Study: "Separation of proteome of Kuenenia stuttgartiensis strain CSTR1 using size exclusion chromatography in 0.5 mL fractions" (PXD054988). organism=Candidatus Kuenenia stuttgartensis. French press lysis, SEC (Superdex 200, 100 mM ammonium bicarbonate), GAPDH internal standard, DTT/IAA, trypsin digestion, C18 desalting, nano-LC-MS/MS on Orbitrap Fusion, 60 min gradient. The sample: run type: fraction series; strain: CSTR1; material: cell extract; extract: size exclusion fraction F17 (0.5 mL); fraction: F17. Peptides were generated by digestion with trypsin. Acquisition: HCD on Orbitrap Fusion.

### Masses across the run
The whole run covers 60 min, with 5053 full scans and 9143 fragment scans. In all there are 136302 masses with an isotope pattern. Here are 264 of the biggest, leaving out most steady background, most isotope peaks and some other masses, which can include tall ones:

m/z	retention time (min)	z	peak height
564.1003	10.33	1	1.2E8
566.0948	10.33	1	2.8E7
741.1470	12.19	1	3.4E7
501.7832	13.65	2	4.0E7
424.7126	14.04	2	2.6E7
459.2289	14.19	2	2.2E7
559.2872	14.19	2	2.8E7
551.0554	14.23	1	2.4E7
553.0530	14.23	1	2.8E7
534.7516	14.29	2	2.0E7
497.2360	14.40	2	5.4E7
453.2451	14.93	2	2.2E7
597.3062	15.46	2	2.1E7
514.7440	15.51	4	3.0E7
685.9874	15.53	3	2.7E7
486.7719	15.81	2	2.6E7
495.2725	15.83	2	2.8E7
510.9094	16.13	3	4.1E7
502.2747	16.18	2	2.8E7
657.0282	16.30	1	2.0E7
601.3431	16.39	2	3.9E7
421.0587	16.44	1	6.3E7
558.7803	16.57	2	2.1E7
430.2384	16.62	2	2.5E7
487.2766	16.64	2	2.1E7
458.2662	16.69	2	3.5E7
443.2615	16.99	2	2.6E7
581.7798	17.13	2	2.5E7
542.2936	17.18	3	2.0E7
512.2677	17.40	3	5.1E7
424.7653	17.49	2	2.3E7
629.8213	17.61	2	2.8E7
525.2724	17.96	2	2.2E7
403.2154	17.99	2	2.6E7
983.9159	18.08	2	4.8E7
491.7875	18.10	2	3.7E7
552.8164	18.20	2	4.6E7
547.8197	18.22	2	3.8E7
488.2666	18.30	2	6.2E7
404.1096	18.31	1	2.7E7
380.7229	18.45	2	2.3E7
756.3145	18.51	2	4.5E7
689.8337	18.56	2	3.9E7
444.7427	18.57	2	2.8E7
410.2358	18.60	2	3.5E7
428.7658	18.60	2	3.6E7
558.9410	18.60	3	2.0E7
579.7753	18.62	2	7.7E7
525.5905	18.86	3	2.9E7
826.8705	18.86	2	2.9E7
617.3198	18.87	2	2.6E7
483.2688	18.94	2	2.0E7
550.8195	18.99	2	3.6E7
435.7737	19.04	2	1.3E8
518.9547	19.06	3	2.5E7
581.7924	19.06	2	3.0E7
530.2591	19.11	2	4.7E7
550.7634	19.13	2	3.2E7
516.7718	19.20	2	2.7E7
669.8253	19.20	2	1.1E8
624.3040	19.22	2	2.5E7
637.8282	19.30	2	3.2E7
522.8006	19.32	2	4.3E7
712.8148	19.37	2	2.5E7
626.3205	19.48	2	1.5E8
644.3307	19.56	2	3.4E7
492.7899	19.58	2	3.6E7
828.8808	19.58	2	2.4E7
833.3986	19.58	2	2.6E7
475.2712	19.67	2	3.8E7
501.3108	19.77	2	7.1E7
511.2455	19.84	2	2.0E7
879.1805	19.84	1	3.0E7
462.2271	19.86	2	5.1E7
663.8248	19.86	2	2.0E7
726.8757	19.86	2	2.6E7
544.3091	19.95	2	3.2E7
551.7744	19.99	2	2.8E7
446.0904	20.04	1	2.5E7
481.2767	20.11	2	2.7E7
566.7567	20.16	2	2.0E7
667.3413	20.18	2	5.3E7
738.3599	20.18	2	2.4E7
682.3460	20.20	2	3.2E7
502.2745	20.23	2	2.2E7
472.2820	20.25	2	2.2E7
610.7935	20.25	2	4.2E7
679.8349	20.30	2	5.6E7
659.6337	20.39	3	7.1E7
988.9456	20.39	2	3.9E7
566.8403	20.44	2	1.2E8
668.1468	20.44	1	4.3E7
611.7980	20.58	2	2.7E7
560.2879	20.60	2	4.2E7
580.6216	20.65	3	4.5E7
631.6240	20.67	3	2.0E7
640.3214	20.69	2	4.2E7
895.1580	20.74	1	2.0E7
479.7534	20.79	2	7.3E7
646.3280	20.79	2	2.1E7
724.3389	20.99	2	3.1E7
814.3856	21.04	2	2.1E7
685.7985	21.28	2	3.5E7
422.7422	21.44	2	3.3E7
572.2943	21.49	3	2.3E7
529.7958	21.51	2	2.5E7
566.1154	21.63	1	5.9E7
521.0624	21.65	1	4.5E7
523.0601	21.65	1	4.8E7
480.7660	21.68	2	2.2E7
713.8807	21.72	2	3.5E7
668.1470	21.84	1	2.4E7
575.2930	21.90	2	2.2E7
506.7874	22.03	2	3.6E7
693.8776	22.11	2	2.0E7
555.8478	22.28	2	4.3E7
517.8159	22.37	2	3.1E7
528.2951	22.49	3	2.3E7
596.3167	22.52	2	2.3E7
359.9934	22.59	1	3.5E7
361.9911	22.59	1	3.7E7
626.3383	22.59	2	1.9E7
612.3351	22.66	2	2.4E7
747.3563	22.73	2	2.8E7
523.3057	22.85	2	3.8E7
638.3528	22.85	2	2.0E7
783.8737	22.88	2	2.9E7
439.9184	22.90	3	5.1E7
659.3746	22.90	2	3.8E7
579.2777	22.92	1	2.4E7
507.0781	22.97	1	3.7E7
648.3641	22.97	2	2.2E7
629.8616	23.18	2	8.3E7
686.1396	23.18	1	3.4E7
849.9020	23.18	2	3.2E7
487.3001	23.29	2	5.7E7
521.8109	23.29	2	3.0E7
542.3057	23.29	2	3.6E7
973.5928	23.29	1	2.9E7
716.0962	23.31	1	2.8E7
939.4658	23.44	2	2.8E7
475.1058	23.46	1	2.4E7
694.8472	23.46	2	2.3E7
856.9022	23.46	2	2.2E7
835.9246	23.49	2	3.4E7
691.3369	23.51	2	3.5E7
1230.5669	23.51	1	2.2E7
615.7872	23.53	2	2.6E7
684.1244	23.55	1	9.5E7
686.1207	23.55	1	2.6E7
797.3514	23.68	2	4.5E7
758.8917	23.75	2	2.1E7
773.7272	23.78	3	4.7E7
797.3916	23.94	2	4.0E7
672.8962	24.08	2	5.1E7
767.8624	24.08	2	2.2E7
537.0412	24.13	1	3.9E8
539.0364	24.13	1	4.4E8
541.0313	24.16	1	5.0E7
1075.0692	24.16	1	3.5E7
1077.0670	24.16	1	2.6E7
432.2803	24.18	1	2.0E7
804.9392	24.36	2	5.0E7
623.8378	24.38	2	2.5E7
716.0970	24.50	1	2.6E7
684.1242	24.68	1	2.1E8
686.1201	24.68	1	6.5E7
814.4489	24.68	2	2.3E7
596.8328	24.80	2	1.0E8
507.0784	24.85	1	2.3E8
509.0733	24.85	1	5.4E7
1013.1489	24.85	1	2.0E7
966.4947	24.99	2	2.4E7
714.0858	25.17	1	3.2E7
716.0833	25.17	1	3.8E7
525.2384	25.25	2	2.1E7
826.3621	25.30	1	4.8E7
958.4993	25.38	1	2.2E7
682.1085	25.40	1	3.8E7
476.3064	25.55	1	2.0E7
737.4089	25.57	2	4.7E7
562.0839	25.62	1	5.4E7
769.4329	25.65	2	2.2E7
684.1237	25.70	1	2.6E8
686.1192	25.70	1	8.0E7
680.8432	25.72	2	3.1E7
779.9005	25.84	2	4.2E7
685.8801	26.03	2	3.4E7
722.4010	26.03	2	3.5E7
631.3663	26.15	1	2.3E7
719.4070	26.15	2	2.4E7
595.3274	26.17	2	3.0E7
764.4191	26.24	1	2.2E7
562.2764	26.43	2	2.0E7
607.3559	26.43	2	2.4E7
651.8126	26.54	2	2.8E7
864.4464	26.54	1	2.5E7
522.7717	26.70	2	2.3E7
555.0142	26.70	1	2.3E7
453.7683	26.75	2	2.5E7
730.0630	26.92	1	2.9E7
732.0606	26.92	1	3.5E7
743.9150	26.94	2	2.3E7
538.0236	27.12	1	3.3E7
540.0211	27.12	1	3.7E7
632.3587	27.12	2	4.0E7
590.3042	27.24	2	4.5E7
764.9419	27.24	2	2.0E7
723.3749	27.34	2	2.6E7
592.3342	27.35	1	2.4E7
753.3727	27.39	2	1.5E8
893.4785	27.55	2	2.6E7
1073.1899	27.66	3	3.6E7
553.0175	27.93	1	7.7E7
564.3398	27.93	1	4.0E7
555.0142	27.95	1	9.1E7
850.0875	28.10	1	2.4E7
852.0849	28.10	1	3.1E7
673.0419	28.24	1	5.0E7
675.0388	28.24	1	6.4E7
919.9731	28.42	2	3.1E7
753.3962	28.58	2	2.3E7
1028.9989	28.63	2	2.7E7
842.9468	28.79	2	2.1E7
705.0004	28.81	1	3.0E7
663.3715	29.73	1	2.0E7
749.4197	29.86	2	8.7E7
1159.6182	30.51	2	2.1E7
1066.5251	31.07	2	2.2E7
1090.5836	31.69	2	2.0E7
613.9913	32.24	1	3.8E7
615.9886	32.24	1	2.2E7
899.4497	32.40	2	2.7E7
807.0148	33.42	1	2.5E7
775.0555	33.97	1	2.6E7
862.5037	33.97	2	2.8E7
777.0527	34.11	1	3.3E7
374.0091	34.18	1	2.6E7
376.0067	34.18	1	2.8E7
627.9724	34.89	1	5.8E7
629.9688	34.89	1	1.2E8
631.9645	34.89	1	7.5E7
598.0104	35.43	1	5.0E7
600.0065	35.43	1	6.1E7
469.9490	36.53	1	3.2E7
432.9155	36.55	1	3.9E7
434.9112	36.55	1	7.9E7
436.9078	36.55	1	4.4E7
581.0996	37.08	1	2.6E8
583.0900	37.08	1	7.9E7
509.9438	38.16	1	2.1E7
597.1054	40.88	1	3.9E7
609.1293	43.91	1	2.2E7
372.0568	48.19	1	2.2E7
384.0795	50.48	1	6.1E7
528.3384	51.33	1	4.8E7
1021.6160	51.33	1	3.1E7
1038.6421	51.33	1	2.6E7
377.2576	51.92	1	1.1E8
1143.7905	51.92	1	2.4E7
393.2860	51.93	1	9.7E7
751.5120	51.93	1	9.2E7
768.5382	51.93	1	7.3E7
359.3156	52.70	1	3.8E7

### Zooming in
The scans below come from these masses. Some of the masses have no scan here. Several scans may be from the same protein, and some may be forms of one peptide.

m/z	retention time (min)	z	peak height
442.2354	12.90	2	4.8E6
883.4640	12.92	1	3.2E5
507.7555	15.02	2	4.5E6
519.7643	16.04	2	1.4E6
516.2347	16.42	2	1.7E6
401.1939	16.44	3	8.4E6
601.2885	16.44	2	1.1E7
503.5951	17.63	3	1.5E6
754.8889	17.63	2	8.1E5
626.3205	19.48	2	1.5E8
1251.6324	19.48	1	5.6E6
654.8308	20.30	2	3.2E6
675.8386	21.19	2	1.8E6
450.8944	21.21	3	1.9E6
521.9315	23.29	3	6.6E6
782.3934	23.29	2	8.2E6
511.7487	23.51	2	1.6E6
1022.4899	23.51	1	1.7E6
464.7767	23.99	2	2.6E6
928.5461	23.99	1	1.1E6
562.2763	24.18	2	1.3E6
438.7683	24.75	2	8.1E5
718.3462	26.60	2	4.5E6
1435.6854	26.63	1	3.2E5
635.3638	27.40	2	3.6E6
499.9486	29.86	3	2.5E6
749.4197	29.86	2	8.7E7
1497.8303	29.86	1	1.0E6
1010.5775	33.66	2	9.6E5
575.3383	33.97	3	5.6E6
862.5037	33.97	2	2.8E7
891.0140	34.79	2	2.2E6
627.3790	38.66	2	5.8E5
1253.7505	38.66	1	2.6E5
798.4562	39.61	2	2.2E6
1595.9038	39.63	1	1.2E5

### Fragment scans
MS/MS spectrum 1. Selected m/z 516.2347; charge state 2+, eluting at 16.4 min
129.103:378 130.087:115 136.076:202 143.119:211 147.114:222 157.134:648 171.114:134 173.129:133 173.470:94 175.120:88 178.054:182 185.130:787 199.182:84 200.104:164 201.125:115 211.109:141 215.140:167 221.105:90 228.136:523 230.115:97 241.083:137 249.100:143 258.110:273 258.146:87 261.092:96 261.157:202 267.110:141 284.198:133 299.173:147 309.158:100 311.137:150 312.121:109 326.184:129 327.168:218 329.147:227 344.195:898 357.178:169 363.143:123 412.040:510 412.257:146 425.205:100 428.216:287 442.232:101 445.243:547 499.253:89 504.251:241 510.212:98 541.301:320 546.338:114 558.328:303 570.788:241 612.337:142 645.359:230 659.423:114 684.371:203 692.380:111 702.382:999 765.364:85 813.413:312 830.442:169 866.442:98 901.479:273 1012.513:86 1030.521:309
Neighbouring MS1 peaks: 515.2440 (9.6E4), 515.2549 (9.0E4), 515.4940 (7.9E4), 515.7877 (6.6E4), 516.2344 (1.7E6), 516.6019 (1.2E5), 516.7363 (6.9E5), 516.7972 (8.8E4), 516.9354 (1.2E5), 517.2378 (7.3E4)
Annotation: y1 (147.114) | y4 (504.251) | y6 (765.364) | b2 (267.110) | y1-H2O (129.103) | y1-NH3 (130.087) | y2-H2O (258.146) | b2-H2O (249.100) | b3-H2O (363.143) | b4-H2O (510.212)
Candidates:
1. EHNFPMEK (about even)
From: 5-methyltetrahydrofolate:corrinoid/iron-sulfur protein co-methyltransferase (acsE, Q1PYX7, Kuenenia stuttgartiensis), if the peptide is right

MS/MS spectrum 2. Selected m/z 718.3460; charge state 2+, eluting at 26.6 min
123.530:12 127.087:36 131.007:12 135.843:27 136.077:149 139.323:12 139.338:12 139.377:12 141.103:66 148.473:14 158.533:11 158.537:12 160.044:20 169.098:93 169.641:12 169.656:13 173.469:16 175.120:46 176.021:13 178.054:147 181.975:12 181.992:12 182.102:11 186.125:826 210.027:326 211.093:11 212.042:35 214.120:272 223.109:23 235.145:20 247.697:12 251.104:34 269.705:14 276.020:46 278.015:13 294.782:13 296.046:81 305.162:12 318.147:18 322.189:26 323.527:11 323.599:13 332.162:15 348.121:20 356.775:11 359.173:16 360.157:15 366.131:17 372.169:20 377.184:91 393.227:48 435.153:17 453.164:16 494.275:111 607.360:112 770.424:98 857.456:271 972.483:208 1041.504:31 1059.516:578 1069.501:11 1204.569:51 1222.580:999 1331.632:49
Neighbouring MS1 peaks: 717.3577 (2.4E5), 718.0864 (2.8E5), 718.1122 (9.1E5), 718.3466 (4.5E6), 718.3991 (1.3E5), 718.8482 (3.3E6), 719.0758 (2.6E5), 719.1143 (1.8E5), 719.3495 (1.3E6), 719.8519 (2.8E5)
Annotation: y1 (175.120) | y2 (322.189) | y3 (393.227) | y4 (494.275) | y5 (607.360) | y6 (770.424) | y7 (857.456) | y8 (972.483) | y9 (1059.516) | y10 (1222.580) | b2 (214.120) | b3 (377.184) | y2-NH3 (305.162) | y9-H2O (1041.504) | y10-H2O (1204.569) | b3-H2O (359.173) | b3-NH3 (360.157) | a2 (186.125) | internal YS-CO (223.109) | internal YS (251.104) | internal YSD-H2O (348.121) | internal YSD (366.131) | internal YSDS (453.164) | imm. Y (136.077)
Candidates:
1. NVYSDSYLTAFR (almost certain)
From: 5-methyltetrahydrofolate:corrinoid/iron-sulfur protein co-methyltransferase (acsE, Q1PYX7, Kuenenia stuttgartiensis)

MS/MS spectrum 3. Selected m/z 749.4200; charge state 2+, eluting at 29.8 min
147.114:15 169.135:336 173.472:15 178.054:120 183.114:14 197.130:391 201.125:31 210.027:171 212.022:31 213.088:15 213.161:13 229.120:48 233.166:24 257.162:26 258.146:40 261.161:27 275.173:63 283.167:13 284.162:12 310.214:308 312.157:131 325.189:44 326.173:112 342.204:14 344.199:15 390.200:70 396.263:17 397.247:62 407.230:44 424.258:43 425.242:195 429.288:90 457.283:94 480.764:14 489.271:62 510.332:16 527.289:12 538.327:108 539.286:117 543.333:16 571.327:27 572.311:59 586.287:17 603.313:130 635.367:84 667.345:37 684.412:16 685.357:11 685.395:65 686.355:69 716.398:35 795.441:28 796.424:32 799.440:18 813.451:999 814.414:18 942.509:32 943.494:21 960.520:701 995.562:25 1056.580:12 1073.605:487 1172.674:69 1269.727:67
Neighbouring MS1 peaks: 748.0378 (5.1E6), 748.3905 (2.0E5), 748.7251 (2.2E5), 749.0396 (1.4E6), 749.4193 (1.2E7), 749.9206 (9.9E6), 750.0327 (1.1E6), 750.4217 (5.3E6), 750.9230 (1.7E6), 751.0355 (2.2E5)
Annotation: y1 (147.114) | y2 (275.173) | y3 (390.200) | y4 (489.271) | y5 (603.313) | y6 (716.398) | y7 (813.451) | y7^2 (407.230) | y8 (960.520) | y8^2 (480.764) | y9 (1073.605) | y10 (1172.674) | y11 (1269.727) | y11^2 (635.367) | b2 (229.120) | b3 (326.173) | b4 (425.242) | b5 (538.327) | b6 (685.395) | y2-H2O (257.162) | y2-NH3 (258.146) | y5-NH3 (586.287) | y7-H2O (795.441) | y7-NH3 (796.424) | y8-H2O (942.509) | y8-NH3 (943.494) | y9-NH3 (1056.580) | a2 (201.125) | a4 (397.247) | a5 (510.332) | internal PV-CO (169.135) | internal PV (197.130) | internal DP (213.088) | internal VL (213.161) | internal LF-CO (233.166) | internal LF (261.161) | internal PVL (310.214) | internal DPV (312.157) | internal PIN (325.189) | internal PINV (424.258) | internal PVLF (457.283) | internal PINVD (539.286) | internal PINVDQ (667.345)
Candidates:
1. IDPVLFPINVDQK (almost certain)
From: 5-methyltetrahydrofolate:corrinoid/iron-sulfur protein co-methyltransferase (acsE, Q1PYX7, Kuenenia stuttgartiensis)

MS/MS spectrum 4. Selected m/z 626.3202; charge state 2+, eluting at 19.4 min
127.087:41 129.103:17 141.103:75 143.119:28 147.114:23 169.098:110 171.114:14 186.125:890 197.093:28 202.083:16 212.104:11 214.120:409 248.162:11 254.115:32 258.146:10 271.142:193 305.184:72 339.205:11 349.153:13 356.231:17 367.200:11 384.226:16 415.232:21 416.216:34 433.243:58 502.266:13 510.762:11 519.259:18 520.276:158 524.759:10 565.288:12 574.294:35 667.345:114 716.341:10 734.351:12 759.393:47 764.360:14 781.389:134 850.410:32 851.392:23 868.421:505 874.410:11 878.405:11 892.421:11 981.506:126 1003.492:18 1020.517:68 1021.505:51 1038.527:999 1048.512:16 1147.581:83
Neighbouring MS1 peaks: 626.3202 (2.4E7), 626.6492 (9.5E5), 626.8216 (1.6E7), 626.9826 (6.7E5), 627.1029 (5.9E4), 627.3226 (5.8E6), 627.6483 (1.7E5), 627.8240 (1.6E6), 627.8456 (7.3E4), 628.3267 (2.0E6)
Annotation: y1 (147.114) | y2 (248.162) | y3 (305.184) | y4 (433.243) | y5 (520.276) | y6 (667.345) | y7 (781.389) | y8 (868.421) | y9 (981.506) | y10 (1038.527) | b2 (214.120) | b3 (271.142) | b4 (384.226) | y1-H2O (129.103) | y4-H2O (415.232) | y4-NH3 (416.216) | y5-H2O (502.266) | y7-NH3 (764.360) | y8-H2O (850.410) | y8-NH3 (851.392) | y10-H2O (1020.517) | y10-NH3 (1021.505) | y10-H2O^2 (510.762) | b2-NH3 (197.093) | b3-NH3 (254.115) | b4-NH3 (367.200) | a2 (186.125) | a4 (356.231) | internal GL-CO (143.119) | internal GL (171.114) | internal SN (202.083) | internal GLS (258.146) | internal SNF (349.153)
Candidates:
1. NVGLSNFSQGTK (almost certain)
From: 5-methyltetrahydrofolate:corrinoid/iron-sulfur protein co-methyltransferase (acsE, Q1PYX7, Kuenenia stuttgartiensis)

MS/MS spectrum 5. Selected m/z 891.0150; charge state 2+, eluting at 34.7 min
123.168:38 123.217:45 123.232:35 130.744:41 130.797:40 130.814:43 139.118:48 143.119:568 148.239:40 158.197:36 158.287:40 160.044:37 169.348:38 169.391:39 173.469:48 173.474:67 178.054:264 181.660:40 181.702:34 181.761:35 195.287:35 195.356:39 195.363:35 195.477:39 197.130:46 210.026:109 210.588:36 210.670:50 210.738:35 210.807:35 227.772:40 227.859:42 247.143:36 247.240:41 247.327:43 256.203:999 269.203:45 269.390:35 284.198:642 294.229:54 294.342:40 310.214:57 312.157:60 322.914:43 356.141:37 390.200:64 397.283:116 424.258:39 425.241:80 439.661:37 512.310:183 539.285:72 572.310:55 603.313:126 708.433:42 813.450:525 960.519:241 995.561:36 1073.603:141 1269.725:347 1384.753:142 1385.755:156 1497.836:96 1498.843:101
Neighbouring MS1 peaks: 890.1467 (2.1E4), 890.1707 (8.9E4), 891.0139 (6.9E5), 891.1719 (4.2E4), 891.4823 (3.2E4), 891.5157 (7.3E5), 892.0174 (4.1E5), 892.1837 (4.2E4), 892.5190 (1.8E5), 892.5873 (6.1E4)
Against scan 3, this peptide measures about 283.19 Da heavier. The peaks in common include that scan's y3, y5, y7, y8, y9 and y11. Shifted by that mass: scan 3's b2 to 512.310 (b4 here), b4 to 708.433 (b6 here).
Annotation: y3 (390.200) | y5 (603.313) | y7 (813.450) | y8 (960.519) | y9 (1073.603) | y11 (1269.725) | y12 (1384.753) | y13 (1497.836) | b2 (284.198) | b3 (397.283) | b4 (512.310) | b6 (708.433) | a1 (143.119) | a2 (256.203) | internal PV (197.130) | internal PVL (310.214) | internal DPV (312.157) | internal PINV (424.258) | internal IDPV (425.241) | internal PINVD (539.285) | y12+i (1385.755) | y13+i (1498.843)
Candidates:
1. [Carbamidomethyl]-ILIDPVLFPINVDQK (more likely than not)
From: 5-methyltetrahydrofolate:corrinoid/iron-sulfur protein co-methyltransferase (acsE, Q1PYX7, Kuenenia stuttgartiensis), if the peptide is right

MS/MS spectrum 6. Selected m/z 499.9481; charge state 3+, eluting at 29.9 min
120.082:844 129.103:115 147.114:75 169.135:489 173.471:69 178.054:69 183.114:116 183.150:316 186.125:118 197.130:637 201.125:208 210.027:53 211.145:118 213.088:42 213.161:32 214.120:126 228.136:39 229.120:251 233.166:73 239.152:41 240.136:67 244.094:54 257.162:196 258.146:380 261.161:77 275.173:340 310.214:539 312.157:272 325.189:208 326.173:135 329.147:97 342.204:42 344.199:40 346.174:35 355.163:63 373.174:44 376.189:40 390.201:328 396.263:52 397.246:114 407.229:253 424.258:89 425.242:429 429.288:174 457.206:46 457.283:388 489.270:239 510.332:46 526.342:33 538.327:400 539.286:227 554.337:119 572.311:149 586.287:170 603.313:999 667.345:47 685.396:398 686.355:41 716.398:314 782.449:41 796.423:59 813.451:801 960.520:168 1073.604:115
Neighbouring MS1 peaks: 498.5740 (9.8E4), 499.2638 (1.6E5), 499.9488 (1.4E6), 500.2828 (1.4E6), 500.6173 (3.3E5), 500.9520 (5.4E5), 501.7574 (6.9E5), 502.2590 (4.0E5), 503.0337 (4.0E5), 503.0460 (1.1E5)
The same neutral mass as scan 3, in a different charge state and at about the same time. Recurring here: that scan's y3, y4, y5, y6, y7, y7^2, y8 and y9.
Annotation: y1 (147.114) | y2 (275.173) | y3 (390.201) | y4 (489.270) | y5 (603.313) | y6 (716.398) | y7 (813.451) | y7^2 (407.229) | y8 (960.520) | y9 (1073.604) | b2 (229.120) | b3 (326.173) | b4 (425.242) | b5 (538.327) | b6 (685.396) | b7 (782.449) | y1-H2O (129.103) | y2-H2O (257.162) | y2-NH3 (258.146) | y3-NH3 (373.174) | y5-NH3 (586.287) | y7-NH3 (796.423) | a2 (201.125) | a4 (397.246) | a5 (510.332) | internal PV-CO (169.135) | internal PI-CO (183.150) | internal NV-CO (186.125) | internal PV (197.130) | internal PI (211.145) | internal DP (213.088) | internal VL (213.161) | internal NV (214.120) | internal IN (228.136) | internal LF-CO (233.166) | internal DQ (244.094) | internal LF (261.161) | internal PVL (310.214) | internal DPV (312.157) | internal PIN (325.189) | internal NVD (329.147) | internal PINV (424.258) | internal NVDQ (457.206) | internal PVLF (457.283) | internal PINVD (539.286) | internal PVLFP (554.337) | internal PINVDQ (667.345) | imm. F (120.082)
Candidates:
1. IDPVLFPINVDQK (almost certain)
From: 5-methyltetrahydrofolate:corrinoid/iron-sulfur protein co-methyltransferase (acsE, Q1PYX7, Kuenenia stuttgartiensis)

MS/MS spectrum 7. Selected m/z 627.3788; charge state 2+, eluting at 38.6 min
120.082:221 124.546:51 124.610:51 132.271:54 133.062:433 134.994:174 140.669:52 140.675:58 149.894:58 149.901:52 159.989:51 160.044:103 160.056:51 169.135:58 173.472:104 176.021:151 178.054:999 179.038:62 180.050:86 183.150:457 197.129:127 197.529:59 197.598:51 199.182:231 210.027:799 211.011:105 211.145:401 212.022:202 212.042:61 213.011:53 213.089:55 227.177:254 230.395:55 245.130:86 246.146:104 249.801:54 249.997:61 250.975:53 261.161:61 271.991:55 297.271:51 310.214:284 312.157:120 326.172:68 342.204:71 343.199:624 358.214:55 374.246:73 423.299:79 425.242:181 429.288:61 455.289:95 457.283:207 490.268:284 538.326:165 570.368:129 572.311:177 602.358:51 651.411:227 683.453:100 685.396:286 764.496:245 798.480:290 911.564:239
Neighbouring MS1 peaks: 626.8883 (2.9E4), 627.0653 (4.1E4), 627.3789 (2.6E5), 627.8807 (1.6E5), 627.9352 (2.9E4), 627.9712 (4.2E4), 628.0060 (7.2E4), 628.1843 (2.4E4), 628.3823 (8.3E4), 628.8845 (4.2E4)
Annotation: y1 (133.062) | y2 (246.146) | y3 (343.199) | y4 (490.268) | b2 (227.177) | b4 (455.289) | b6 (651.411) | b7 (764.496) | b8 (911.564) | y3-NH3 (326.172) | y6-NH3 (685.396) | a2 (199.182) | internal PVL (310.214) | internal DPV (312.157) | internal LID (342.204) | internal LFP (358.214) | internal IDPV (425.242) | internal PVLF (457.283) | imm. F (120.082)
Candidates:
1. ILIDPVLFPIN (almost certain)
From: 5-methyltetrahydrofolate:corrinoid/iron-sulfur protein co-methyltransferase (acsE, Q1PYX7, Kuenenia stuttgartiensis)

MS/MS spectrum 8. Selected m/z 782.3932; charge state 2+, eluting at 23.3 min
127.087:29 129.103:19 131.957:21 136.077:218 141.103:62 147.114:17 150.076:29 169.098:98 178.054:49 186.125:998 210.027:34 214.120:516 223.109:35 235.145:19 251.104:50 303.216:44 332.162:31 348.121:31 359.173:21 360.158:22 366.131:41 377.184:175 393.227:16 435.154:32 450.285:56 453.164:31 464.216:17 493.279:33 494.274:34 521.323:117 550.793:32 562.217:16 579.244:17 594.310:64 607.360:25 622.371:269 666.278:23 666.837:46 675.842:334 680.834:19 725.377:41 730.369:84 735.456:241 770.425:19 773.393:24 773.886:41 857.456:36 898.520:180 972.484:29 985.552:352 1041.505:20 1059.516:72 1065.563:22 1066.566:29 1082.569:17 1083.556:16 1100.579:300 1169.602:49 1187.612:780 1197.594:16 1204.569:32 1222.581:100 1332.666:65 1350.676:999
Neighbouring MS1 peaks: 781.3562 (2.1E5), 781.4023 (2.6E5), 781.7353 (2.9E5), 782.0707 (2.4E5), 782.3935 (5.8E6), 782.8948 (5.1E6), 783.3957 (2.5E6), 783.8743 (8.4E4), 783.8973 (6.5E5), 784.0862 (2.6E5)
Compared with scan 2, this peptide measures about 128.09 Da heavier. Recurring here: that scan's b2 and b3. Moved by the same mass: scan 2's y1 to 303.216 (y2 here), y2 to 450.285 (y3 here), y3 to 521.323 (y4 here), y4 to 622.371 (y5 here), y5 to 735.456 (y6 here).
Annotation: y1 (147.114) | y2 (303.216) | y3 (450.285) | y4 (521.323) | y5 (622.371) | y6 (735.456) | y7 (898.520) | y8 (985.552) | y8^2 (493.279) | y9 (1100.579) | y9^2 (550.793) | y10 (1187.612) | y10^2 (594.310) | y11 (1350.676) | y11^2 (675.842) | y12^2 (725.377) | b2 (214.120) | b3 (377.184) | b4 (464.216) | b5 (579.244) | b6 (666.278) | y1-H2O (129.103) | y9-H2O (1082.569) | y9-NH3 (1083.556) | y10-H2O (1169.602) | y11-H2O (1332.666) | y11-H2O^2 (666.837) | b3-H2O (359.173) | b3-NH3 (360.158) | b5-NH3 (562.217) | a2 (186.125) | prec-H2O^2 (773.393) | prec-NH3^2 (773.886) | internal YS-CO (223.109) | internal YS (251.104) | internal YSD-H2O (348.121) | internal YSD (366.131) | internal YSDS (453.164) | imm. Y (136.077)
Candidates:
1. NVYSDSYLTAFRK (almost certain)
From: 5-methyltetrahydrofolate:corrinoid/iron-sulfur protein co-methyltransferase (acsE, Q1PYX7, Kuenenia stuttgartiensis)

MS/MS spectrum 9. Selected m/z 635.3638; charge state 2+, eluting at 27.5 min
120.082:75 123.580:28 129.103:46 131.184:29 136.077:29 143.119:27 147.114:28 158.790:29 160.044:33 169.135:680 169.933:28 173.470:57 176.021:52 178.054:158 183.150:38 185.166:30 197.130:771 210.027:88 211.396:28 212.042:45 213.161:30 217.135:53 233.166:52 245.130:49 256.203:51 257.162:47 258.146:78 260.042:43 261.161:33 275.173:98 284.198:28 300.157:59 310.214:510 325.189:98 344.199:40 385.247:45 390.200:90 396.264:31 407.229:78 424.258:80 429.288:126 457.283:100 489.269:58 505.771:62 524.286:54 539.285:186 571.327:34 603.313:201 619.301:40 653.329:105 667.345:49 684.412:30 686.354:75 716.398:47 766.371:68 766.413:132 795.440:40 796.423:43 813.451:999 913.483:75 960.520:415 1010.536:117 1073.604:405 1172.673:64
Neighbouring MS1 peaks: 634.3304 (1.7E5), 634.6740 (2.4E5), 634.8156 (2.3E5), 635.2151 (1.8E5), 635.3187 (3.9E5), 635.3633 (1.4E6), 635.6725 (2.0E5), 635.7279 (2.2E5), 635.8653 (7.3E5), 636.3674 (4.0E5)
Relative to scan 6, the neutral mass is about 228.11 Da lighter. Recurring here: scan 6's y3, y4, y5, y6, y7, y7^2, y8 and y9. Moved by the same mass: scan 6's b4 to 197.130 (b2 here), b5 to 310.214 (b3 here), b6 to 457.283 (b4 here).
Annotation: y1 (147.114) | y2 (275.173) | y3 (390.200) | y4 (489.269) | y5 (603.313) | y6 (716.398) | y7 (813.451) | y7^2 (407.229) | y8 (960.520) | y9 (1073.604) | y10 (1172.673) | b2 (197.130) | b3 (310.214) | b4 (457.283) | y1-H2O (129.103) | y2-H2O (257.162) | y2-NH3 (258.146) | y7-H2O (795.440) | y7-NH3 (796.423) | a2 (169.135) | a4 (429.288) | internal VL-CO (185.166) | internal VL (213.161) | internal FP-CO (217.135) | internal LF-CO (233.166) | internal FP (245.130) | internal LF (261.161) | internal PIN (325.189) | internal PINV (424.258) | internal PINVD (539.285) | internal PINVDQ (667.345) | imm. F (120.082)
Candidates:
1. PVLFPINVDQK (almost certain)
From: 5-methyltetrahydrofolate:corrinoid/iron-sulfur protein co-methyltransferase (acsE, Q1PYX7, Kuenenia stuttgartiensis)

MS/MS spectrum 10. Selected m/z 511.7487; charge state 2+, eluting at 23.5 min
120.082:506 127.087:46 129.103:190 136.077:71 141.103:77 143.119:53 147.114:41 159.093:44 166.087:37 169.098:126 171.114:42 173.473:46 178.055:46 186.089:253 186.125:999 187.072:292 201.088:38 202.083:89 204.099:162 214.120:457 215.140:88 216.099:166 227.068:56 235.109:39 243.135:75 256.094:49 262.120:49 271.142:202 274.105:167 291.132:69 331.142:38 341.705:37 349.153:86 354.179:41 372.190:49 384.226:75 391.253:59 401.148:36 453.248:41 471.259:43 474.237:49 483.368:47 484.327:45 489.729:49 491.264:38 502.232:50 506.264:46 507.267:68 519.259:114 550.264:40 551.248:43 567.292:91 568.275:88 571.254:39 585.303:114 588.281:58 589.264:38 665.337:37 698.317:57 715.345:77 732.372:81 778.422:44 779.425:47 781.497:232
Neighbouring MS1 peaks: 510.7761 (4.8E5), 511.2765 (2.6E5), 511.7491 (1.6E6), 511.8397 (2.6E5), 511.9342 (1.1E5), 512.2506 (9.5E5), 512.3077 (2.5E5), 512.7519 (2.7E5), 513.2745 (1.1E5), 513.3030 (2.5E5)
Compared with scan 4, this peptide measures about 229.14 Da lighter. Recurring here: scan 4's b2, b3 and b4. Shifted by that mass: scan 4's y4 to 204.099 (y2 here), y5 to 291.132 (y3 here).
Annotation: y2 (204.099) | y3 (291.132) | b2 (214.120) | b3 (271.142) | b4 (384.226) | b5 (471.259) | b6 (585.303) | b7 (732.372) | y2-H2O (186.089) | y2-NH3 (187.072) | y3-NH3 (274.105) | b5-H2O (453.248) | b6-H2O (567.292) | b6-NH3 (568.275) | b7-NH3 (715.345) | a2 (186.125) | internal GL-CO (143.119) | internal GL (171.114) | internal SN (202.083) | internal SQ (216.099) | internal FS (235.109) | internal NF (262.120) | internal SNF-H2O (331.142) | internal SNF (349.153) | internal GLSN (372.190) | imm. F (120.082)
Candidates:
1. NVGLSNFSQG (almost certain)
From: 5-methyltetrahydrofolate:corrinoid/iron-sulfur protein co-methyltransferase (acsE, Q1PYX7, Kuenenia stuttgartiensis)

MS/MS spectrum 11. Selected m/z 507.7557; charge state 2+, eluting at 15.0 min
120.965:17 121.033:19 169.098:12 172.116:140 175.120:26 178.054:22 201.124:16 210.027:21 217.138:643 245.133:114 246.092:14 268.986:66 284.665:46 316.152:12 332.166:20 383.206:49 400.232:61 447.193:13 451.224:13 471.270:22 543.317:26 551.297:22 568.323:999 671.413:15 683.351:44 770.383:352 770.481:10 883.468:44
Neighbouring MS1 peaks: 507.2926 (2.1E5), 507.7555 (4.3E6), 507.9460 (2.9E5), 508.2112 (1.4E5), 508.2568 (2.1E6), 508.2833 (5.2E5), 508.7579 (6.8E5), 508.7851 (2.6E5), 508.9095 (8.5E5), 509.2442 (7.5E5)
Annotation: y1 (175.120) | y3 (400.232) | y4 (471.270) | y5 (568.323) | y5^2 (284.665) | y6 (683.351) | y7 (770.383) | y8 (883.468) | b2 (245.133) | b3 (332.166) | b4 (447.193) | y3-NH3 (383.206) | y5-NH3 (551.297) | a2 (217.138) | internal PA (169.098) | internal IS (201.124) | internal ISD (316.152)
Candidates:
1. MISDPAPQR (almost certain)
From: 5-methyltetrahydrofolate:corrinoid/iron-sulfur protein co-methyltransferase (acsE, Q1PYX7, Kuenenia stuttgartiensis)

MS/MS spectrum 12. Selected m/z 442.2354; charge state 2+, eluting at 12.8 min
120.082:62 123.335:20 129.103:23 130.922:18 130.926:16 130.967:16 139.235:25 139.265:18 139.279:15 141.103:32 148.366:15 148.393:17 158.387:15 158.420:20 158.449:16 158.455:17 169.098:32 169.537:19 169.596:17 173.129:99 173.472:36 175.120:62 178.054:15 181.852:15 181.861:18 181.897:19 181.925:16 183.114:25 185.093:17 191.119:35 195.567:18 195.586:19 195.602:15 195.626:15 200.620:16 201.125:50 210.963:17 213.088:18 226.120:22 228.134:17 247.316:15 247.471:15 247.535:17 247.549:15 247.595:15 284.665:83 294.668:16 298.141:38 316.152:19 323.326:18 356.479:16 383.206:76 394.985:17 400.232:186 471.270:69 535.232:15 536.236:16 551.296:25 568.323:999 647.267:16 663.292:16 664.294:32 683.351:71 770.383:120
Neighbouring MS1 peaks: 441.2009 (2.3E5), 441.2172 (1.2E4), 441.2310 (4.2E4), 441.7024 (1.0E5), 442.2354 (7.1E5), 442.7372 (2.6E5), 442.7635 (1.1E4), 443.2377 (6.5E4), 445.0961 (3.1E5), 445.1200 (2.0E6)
Against scan 11, this peptide measures about 131.04 Da lighter. Shared peaks include that scan's y1, y3, y4, y5, y5^2, y6 and y7. Shifted by that mass: scan 11's b3 to 201.125 (b2 here), b4 to 316.152 (b3 here).
Annotation: y1 (175.120) | y3 (400.232) | y4 (471.270) | y5 (568.323) | y5^2 (284.665) | y6 (683.351) | y7 (770.383) | b2 (201.125) | b3 (316.152) | y3-NH3 (383.206) | y5-NH3 (551.296) | b2-H2O (183.114) | b3-H2O (298.141) | a2 (173.129) | internal PA-CO (141.103) | internal PA (169.098) | internal DP-CO (185.093) | internal DP (213.088) | internal PQ (226.120)
Candidates:
1. ISDPAPQR (almost certain)
From: 5-methyltetrahydrofolate:corrinoid/iron-sulfur protein co-methyltransferase (acsE, Q1PYX7, Kuenenia stuttgartiensis)

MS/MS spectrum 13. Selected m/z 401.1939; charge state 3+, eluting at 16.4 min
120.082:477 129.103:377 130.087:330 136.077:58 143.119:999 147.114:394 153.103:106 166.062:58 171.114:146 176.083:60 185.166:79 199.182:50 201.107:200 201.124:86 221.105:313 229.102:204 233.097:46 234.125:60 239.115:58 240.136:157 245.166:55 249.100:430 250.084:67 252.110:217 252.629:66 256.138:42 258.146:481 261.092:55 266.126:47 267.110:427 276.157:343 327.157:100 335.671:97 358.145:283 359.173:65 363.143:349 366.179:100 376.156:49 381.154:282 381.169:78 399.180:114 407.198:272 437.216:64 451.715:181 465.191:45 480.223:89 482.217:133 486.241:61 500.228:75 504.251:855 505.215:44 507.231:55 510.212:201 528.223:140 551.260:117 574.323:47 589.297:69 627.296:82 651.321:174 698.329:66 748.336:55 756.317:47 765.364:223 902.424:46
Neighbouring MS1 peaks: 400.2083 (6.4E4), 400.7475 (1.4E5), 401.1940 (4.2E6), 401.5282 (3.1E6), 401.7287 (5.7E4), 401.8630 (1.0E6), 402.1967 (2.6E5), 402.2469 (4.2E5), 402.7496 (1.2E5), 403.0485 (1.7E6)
Annotation: y1 (147.114) | y2 (276.157) | y3 (407.198) | y4 (504.251) | y4^2 (252.629) | y5 (651.321) | y6 (765.364) | y7 (902.424) | y7^2 (451.715) | b2 (171.114) | b4 (437.216) | b5 (551.260) | b6 (698.329) | y1-H2O (129.103) | y1-NH3 (130.087) | y2-H2O (258.146) | y4-H2O (486.241) | y6-NH3 (748.336) | y8-H2O^2 (507.231) | b2-H2O (153.103) | a2 (143.119) | internal PM-CO (201.107) | internal PM (229.102) | internal ME-CO (233.097) | internal EH-CO (239.115) | internal EH-H2O (249.100) | internal HN (252.110) | internal ME (261.092) | internal EH (267.110) | internal PME (358.145) | internal NFP (359.173) | internal EHN-H2O (363.143) | internal VEH (366.179) | internal EHN (381.154) | internal HNF (399.180) | internal VEHN (480.223) | internal FPME (505.215) | internal EHNF (528.223) | imm. F (120.082)
Candidates:
1. AVEHNFPMEK (almost certain)
From: 5-methyltetrahydrofolate:corrinoid/iron-sulfur protein co-methyltransferase (acsE, Q1PYX7, Kuenenia stuttgartiensis)

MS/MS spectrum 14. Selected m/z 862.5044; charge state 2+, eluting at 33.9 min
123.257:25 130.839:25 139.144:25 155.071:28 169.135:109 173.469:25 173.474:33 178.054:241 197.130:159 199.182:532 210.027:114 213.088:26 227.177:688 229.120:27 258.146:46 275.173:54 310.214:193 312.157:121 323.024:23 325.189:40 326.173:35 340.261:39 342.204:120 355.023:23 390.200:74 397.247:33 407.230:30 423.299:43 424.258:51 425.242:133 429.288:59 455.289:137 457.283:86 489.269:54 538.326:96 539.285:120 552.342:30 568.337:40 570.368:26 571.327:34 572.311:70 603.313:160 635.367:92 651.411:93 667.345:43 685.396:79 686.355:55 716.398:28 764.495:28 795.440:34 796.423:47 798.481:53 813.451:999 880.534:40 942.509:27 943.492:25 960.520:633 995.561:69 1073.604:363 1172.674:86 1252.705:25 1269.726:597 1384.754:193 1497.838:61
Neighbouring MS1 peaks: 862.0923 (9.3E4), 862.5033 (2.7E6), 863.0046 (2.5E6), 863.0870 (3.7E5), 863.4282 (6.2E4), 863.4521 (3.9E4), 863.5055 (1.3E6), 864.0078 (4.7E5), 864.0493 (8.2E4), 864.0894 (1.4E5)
Against scan 3, this peptide measures about 226.17 Da heavier. Recurring here: that scan's y6, y7, y7^2, y8, y9, y10, y11 and y11^2. Shifted by that mass: that scan's b2 to 455.289 (b4 here), b3 to 552.342 (b5 here), b4 to 651.411 (b6 here), b5 to 764.495 (b7 here).
Annotation: y2 (275.173) | y3 (390.200) | y4 (489.269) | y5 (603.313) | y6 (716.398) | y7 (813.451) | y7^2 (407.230) | y8 (960.520) | y9 (1073.604) | y10 (1172.674) | y11 (1269.726) | y11^2 (635.367) | y12 (1384.754) | y13 (1497.838) | b2 (227.177) | b3 (340.261) | b4 (455.289) | b5 (552.342) | b6 (651.411) | b7 (764.495) | y2-NH3 (258.146) | y7-H2O (795.440) | y7-NH3 (796.423) | y8-H2O (942.509) | y8-NH3 (943.492) | y11-NH3 (1252.705) | a2 (199.182) | internal PV-CO (169.135) | internal PV (197.130) | internal DP (213.088) | internal ID (229.120) | internal PVL (310.214) | internal DPV (312.157) | internal PIN (325.189) | internal IDP (326.173) | internal LID (342.204) | internal PINV (424.258) | internal IDPV (425.242) | internal PVLF (457.283) | internal PINVD (539.285) | internal PINVDQ (667.345)
Candidates:
1. ILIDPVLFPINVDQK (almost certain)
From: 5-methyltetrahydrofolate:corrinoid/iron-sulfur protein co-methyltransferase (acsE, Q1PYX7, Kuenenia stuttgartiensis)

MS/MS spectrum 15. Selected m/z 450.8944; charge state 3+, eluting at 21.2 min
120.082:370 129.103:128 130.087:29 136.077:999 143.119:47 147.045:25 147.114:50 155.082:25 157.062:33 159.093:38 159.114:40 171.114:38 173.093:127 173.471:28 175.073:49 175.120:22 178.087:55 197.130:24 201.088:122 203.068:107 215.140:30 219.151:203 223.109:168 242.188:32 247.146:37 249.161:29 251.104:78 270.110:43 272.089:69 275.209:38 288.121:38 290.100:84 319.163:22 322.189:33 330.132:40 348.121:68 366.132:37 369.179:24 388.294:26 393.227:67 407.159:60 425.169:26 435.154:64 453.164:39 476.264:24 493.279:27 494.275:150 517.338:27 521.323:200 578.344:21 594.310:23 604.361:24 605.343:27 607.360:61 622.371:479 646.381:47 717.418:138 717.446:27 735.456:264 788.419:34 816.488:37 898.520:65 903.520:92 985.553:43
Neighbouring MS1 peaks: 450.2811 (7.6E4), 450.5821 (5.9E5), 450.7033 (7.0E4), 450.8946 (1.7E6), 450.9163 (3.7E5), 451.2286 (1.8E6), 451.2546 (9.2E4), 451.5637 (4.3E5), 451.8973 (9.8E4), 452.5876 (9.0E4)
Compared with scan 8, the neutral mass is about 213.11 Da lighter. The peaks in common include that scan's y1, y4, y5, y6, y7, y8, y8^2 and y10^2. Shifted by that mass: scan 8's b4 to 251.104 (b2 here), b5 to 366.132 (b3 here), b6 to 453.164 (b4 here).
Annotation: y1 (147.114) | y4 (521.323) | y5 (622.371) | y6 (735.456) | y7 (898.520) | y8 (985.553) | y8^2 (493.279) | y10^2 (594.310) | b2 (251.104) | b3 (366.132) | b4 (453.164) | y1-H2O (129.103) | y1-NH3 (130.087) | y5-H2O (604.361) | y5-NH3 (605.343) | y6-H2O (717.446) | b3-H2O (348.121) | b4-H2O (435.154) | a2 (223.109) | a4 (425.169) | internal TA-H2O (155.082) | internal TA (173.093) | internal SD-CO (175.073) | internal LT-H2O (197.130) | internal SD (203.068) | internal LT (215.140) | internal SDS-H2O (272.089) | internal SDS (290.100) | internal TAFR (476.264) | imm. F (120.082) | imm. Y (136.077)
Candidates:
1. YSDSYLTAFRK (almost certain)
From: 5-methyltetrahydrofolate:corrinoid/iron-sulfur protein co-methyltransferase (acsE, Q1PYX7, Kuenenia stuttgartiensis)

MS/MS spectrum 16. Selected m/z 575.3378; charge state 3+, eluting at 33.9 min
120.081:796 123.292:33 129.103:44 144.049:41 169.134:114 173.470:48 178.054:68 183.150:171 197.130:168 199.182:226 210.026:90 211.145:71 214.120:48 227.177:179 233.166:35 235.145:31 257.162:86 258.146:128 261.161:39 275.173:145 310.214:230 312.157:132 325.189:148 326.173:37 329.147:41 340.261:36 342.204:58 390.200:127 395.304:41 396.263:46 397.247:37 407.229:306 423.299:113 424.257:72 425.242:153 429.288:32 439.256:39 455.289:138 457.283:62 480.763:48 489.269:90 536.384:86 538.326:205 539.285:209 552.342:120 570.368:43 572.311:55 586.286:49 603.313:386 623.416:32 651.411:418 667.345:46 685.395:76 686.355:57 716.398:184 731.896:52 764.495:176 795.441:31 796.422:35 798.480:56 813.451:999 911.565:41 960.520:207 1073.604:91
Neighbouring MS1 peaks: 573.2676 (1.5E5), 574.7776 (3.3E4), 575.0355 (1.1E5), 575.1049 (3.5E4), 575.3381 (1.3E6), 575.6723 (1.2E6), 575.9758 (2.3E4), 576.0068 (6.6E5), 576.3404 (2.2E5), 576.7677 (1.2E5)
The same neutral mass as scan 14, in a different charge state and at about the same time. Recurring here: that scan's y3, y4, y5, y6, y7, y7^2, y8 and y9.
Annotation: y2 (275.173) | y3 (390.200) | y4 (489.269) | y5 (603.313) | y6 (716.398) | y7 (813.451) | y7^2 (407.229) | y8 (960.520) | y8^2 (480.763) | y9 (1073.604) | b2 (227.177) | b3 (340.261) | b4 (455.289) | b5 (552.342) | b6 (651.411) | b7 (764.495) | b8 (911.565) | y1-H2O (129.103) | y2-H2O (257.162) | y2-NH3 (258.146) | y5-NH3 (586.286) | y7-H2O (795.441) | y7-NH3 (796.422) | a2 (199.182) | a6 (623.416) | internal PV-CO (169.134) | internal PI-CO (183.150) | internal PV (197.130) | internal PI (211.145) | internal NV (214.120) | internal LF-CO (233.166) | internal LF (261.161) | internal PVL (310.214) | internal DPV (312.157) | internal PIN (325.189) | internal IDP (326.173) | internal NVD (329.147) | internal LID (342.204) | internal PINV (424.257) | internal IDPV (425.242) | internal LIDP (439.256) | internal PVLF (457.283) | internal PINVD (539.285) | internal PINVDQ (667.345) | imm. F (120.081)
Candidates:
1. ILIDPVLFPINVDQK (almost certain)
From: 5-methyltetrahydrofolate:corrinoid/iron-sulfur protein co-methyltransferase (acsE, Q1PYX7, Kuenenia stuttgartiensis)

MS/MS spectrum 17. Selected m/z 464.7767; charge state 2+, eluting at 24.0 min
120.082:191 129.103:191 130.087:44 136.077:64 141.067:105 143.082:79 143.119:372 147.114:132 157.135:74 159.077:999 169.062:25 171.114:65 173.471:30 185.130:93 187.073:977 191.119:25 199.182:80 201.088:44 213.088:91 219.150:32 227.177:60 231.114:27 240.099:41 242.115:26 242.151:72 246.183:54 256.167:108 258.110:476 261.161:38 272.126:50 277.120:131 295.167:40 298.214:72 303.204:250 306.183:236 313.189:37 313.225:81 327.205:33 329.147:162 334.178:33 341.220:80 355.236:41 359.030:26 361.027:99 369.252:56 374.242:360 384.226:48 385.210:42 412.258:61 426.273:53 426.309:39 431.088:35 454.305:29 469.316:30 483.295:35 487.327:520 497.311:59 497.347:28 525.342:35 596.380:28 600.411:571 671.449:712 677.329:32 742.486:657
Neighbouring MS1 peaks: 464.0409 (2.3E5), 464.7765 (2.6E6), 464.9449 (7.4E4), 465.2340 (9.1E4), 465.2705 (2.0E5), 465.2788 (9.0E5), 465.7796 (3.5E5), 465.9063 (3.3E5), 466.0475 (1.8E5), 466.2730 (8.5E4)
Annotation: y1 (147.114) | y2 (246.183) | y3 (303.204) | y4 (374.242) | y5 (487.327) | y6 (600.411) | y7 (671.449) | y8 (742.486) | b2 (187.073) | b3 (258.110) | b4 (329.147) | y1-H2O (129.103) | y1-NH3 (130.087) | b2-H2O (169.062) | b3-H2O (240.099) | a2 (159.077) | internal AA (143.082) | internal AI-CO (157.135) | internal AI (185.130) | internal IL-CO (199.182) | internal IL (227.177) | internal LAG (242.151) | internal AAI (256.167) | internal AIL (298.214) | internal AAAI (327.205) | internal LAGV (341.220) | internal ILAG (355.236) | internal AAIL (369.252)
Candidates:
1. DAAAILAGVK (almost certain)
From: Small soluble cyt c (naxL, Q1Q7P4, Kuenenia stuttgartiensis)

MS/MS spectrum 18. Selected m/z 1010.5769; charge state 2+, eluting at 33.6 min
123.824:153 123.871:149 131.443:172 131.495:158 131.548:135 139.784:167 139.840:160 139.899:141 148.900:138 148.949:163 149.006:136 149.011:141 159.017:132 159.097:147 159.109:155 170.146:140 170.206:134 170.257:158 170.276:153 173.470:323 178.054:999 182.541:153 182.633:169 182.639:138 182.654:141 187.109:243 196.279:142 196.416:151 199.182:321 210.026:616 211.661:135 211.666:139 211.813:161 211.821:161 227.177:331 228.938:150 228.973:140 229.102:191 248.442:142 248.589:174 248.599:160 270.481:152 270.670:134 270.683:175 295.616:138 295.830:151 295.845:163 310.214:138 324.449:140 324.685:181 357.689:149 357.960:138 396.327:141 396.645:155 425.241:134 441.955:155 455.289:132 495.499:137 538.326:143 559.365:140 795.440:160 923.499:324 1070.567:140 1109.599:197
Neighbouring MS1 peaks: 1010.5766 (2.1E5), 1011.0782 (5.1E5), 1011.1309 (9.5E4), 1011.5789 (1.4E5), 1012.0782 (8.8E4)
Annotation: y2 (187.109) | y10 (1109.599) | b2 (227.177) | b4 (455.289) | a2 (199.182)
Candidates:
1. ILIDPVLFPINVDQKQPA (about even)
From: 5-methyltetrahydrofolate:corrinoid/iron-sulfur protein co-methyltransferase (acsE, Q1PYX7, Kuenenia stuttgartiensis), if the peptide is right

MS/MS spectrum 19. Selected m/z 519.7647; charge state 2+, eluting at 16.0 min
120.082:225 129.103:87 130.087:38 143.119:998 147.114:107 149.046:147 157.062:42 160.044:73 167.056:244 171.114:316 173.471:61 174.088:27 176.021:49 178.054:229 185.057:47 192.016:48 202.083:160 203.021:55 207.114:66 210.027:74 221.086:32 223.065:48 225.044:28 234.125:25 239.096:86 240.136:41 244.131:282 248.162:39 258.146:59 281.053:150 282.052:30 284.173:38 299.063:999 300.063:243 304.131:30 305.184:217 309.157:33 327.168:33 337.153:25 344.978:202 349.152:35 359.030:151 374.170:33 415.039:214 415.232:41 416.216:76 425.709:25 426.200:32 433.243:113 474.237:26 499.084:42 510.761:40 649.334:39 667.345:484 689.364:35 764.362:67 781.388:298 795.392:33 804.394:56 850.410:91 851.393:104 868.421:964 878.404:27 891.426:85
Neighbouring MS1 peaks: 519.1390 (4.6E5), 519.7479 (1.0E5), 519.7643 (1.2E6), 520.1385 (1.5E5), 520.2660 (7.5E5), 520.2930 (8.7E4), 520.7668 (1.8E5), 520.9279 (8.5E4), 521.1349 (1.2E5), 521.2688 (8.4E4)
Against scan 4, the neutral mass is about 213.11 Da lighter. Shared peaks include scan 4's y1, y2, y3, y4, y6, y7 and y8. Shifted by that mass: that scan's b4 to 171.114 (b2 here).
Annotation: y1 (147.114) | y2 (248.162) | y3 (305.184) | y4 (433.243) | y6 (667.345) | y7 (781.388) | y8 (868.421) | b2 (171.114) | b3 (258.146) | y1-H2O (129.103) | y1-NH3 (130.087) | y4-H2O (415.232) | y4-NH3 (416.216) | y6-H2O (649.334) | y7-NH3 (764.362) | y8-H2O (850.410) | y8-NH3 (851.393) | y8-H2O^2 (425.709) | y8-NH3^2 (426.200) | b3-H2O (240.136) | a2 (143.119) | prec-H2O^2 (510.761) | internal SN-CO (174.088) | internal SN (202.083) | internal SNF (349.152) | internal SQGT (374.170) | imm. F (120.082)
Candidates:
1. GLSNFSQGTK (almost certain)
From: 5-methyltetrahydrofolate:corrinoid/iron-sulfur protein co-methyltransferase (acsE, Q1PYX7, Kuenenia stuttgartiensis)

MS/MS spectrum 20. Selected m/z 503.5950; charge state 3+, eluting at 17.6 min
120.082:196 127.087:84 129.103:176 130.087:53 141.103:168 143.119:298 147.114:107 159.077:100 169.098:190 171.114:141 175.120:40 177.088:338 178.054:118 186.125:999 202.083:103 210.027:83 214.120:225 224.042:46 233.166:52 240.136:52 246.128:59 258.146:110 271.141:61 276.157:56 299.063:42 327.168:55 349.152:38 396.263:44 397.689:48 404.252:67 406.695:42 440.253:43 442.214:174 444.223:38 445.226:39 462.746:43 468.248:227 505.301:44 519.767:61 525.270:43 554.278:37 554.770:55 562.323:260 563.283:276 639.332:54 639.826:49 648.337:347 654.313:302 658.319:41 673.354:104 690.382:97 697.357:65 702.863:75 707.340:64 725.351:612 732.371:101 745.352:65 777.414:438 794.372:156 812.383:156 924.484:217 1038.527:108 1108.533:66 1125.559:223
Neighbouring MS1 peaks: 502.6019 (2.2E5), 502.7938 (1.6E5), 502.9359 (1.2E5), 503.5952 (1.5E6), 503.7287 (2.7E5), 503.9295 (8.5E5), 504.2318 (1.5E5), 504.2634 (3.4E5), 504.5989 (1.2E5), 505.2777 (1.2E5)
Against scan 4, the neutral mass is about 257.14 Da heavier. The peaks in common include that scan's b2, b3 and y1. Shifted by that mass: that scan's y2 to 505.301 (y4 here), y3 to 562.323 (y5 here), y4 to 690.382 (y6 here), y5 to 777.414 (y7 here), y6 to 924.484 (y8 here).
Annotation: y1 (147.114) | y2 (276.157) | y3 (404.252) | y4 (505.301) | y5 (562.323) | y6 (690.382) | y7 (777.414) | y8 (924.484) | y8^2 (462.746) | y9 (1038.527) | y9^2 (519.767) | y10 (1125.559) | y10^2 (563.283) | y12^2 (648.337) | b2 (214.120) | b3 (271.141) | b7 (732.371) | y1-H2O (129.103) | y1-NH3 (130.087) | y2-H2O (258.146) | y6-NH3 (673.354) | y10-NH3 (1108.533) | y10-H2O^2 (554.278) | y10-NH3^2 (554.770) | y12-H2O^2 (639.332) | y12-NH3^2 (639.826) | a2 (186.125) | internal GL-CO (143.119) | internal GT (159.077) | internal GL (171.114) | internal SN (202.083) | internal SNF (349.152) | imm. F (120.082)
Candidates:
1. NVGLSNFSQGTKEK (almost certain)
From: 5-methyltetrahydrofolate:corrinoid/iron-sulfur protein co-methyltransferase (acsE, Q1PYX7, Kuenenia stuttgartiensis)

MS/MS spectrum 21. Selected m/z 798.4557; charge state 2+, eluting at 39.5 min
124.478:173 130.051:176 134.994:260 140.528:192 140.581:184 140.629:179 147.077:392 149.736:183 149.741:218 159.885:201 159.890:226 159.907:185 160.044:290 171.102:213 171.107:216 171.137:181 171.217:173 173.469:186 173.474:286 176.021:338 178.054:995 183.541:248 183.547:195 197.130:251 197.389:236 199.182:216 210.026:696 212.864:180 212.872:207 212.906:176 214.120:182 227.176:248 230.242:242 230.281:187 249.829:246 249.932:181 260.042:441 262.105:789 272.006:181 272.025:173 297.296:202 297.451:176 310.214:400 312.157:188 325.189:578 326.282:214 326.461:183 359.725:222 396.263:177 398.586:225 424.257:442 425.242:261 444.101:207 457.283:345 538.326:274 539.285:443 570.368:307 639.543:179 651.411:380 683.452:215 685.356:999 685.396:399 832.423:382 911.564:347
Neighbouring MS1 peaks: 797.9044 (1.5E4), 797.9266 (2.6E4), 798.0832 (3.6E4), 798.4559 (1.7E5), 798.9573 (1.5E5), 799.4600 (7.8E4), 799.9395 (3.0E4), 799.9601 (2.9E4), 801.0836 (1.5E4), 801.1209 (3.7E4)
Against scan 16, the neutral mass is about 128.09 Da lighter. Recurring here: that scan's b2, b6 and b8. Shifted by that mass: scan 16's y2 to 147.077 (y1 here), y3 to 262.105 (y2 here), y7 to 685.356 (y6 here), y8 to 832.423 (y7 here).
Annotation: y1 (147.077) | y2 (262.105) | y6 (685.356) | y7 (832.423) | b2 (227.176) | b6 (651.411) | b8 (911.564) | y1-NH3 (130.051) | a2 (199.182) | internal PVL (310.214) | internal DPV (312.157) | internal PIN (325.189) | internal PINV (424.257) | internal IDPV (425.242) | internal PVLF (457.283) | internal PINVD (539.285)
Candidates:
1. ILIDPVLFPINVDQ (highly likely)
From: 5-methyltetrahydrofolate:corrinoid/iron-sulfur protein co-methyltransferase (acsE, Q1PYX7, Kuenenia stuttgartiensis)

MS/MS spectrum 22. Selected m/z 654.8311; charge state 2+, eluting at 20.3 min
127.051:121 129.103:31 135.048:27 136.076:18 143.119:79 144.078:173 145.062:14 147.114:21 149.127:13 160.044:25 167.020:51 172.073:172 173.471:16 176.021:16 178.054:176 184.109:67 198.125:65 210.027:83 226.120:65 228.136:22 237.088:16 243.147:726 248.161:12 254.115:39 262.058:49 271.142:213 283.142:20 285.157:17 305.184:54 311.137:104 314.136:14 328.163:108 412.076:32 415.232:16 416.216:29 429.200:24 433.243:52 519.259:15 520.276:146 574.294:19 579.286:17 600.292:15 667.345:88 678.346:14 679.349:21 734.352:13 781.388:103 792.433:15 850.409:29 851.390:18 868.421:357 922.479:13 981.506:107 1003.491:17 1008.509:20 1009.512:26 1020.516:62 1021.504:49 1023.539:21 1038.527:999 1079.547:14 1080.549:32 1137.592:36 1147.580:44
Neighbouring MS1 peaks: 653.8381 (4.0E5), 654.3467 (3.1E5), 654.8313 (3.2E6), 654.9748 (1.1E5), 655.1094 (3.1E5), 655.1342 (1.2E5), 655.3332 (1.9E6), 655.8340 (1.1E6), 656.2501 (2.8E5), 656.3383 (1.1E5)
Against scan 4, this peptide measures about 57.02 Da heavier. Recurring here: that scan's y3, y4, y5, y6, y7, y8, y9 and y10. Shifted by that mass: that scan's b2 to 271.142, b3 to 328.163.
Annotation: y1 (147.114) | y2 (248.161) | y3 (305.184) | y4 (433.243) | y5 (520.276) | y6 (667.345) | y7 (781.388) | y8 (868.421) | y9 (981.506) | y10 (1038.527) | y11 (1137.592) | b1 (172.073) | b2 (271.142) | b3 (328.163) | y1-H2O (129.103) | y4-H2O (415.232) | y4-NH3 (416.216) | y8-H2O (850.409) | y8-NH3 (851.390) | y10-H2O (1020.516) | y10-NH3 (1021.504) | b2-NH3 (254.115) | b3-NH3 (311.137) | a1 (144.078) | a2 (243.147)
Candidates:
1. [Carbamidomethyl]-NVGLSNFSQGTK (more likely than not)
From: 5-methyltetrahydrofolate:corrinoid/iron-sulfur protein co-methyltransferase (acsE, Q1PYX7, Kuenenia stuttgartiensis), if the peptide is right

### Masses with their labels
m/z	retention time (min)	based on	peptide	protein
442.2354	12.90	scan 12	ISDPAPQR	acsE
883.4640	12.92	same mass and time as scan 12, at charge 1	ISDPAPQR	acsE
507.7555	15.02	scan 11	MISDPAPQR	acsE
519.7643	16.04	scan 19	GLSNFSQGTK	acsE
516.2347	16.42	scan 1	EHNFPMEK (only a guess)	acsE, if the peptide is right
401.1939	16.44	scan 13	AVEHNFPMEK	acsE
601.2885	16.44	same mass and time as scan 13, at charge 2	AVEHNFPMEK	acsE
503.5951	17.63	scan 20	NVGLSNFSQGTKEK	acsE
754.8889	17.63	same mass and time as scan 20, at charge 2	NVGLSNFSQGTKEK	acsE
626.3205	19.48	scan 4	NVGLSNFSQGTK	acsE
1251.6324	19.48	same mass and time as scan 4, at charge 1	NVGLSNFSQGTK	acsE
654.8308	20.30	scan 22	[Carbamidomethyl]-NVGLSNFSQGTK (uncertain)	acsE, if the peptide is right
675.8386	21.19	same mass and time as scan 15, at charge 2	YSDSYLTAFRK	acsE
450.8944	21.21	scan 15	YSDSYLTAFRK	acsE
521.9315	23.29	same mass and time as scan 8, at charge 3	NVYSDSYLTAFRK	acsE
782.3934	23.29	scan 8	NVYSDSYLTAFRK	acsE
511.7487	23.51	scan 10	NVGLSNFSQG	acsE
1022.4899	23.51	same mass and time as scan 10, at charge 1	NVGLSNFSQG	acsE
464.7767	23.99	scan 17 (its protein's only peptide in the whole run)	DAAAILAGVK	naxL (rests on one peptide)
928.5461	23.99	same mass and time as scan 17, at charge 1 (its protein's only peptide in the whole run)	DAAAILAGVK	naxL (rests on one peptide)
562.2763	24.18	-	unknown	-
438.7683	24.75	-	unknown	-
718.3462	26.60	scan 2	NVYSDSYLTAFR	acsE
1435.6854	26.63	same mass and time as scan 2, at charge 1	NVYSDSYLTAFR	acsE
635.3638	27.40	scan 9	PVLFPINVDQK	acsE
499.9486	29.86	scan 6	IDPVLFPINVDQK	acsE
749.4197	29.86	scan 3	IDPVLFPINVDQK	acsE
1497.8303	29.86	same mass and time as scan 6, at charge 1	IDPVLFPINVDQK	acsE
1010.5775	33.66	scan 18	ILIDPVLFPINVDQKQPA (only a guess)	acsE, if the peptide is right
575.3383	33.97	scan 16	ILIDPVLFPINVDQK	acsE
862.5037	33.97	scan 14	ILIDPVLFPINVDQK	acsE
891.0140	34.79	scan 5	[Carbamidomethyl]-ILIDPVLFPINVDQK (uncertain)	acsE, if the peptide is right
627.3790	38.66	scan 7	ILIDPVLFPIN	acsE
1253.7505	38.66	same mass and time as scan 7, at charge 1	ILIDPVLFPIN	acsE
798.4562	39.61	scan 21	ILIDPVLFPINVDQ	acsE
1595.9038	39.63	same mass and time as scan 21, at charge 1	ILIDPVLFPINVDQ	acsE

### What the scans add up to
- Scans 2, 3, 4, 6, 7, 8, 9, 10, 11, 12, 13, 14, 15, 16, 19, 20 and 21: 15 peptides of 5-methyltetrahydrofolate:corrinoid/iron-sulfur protein co-methyltransferase (acsE, Q1PYX7, Kuenenia stuttgartiensis). These scans cover residues 147-171, 185-207 and 249-261 of its 261 residues. Scans 1, 5, 18 and 22 may belong here too.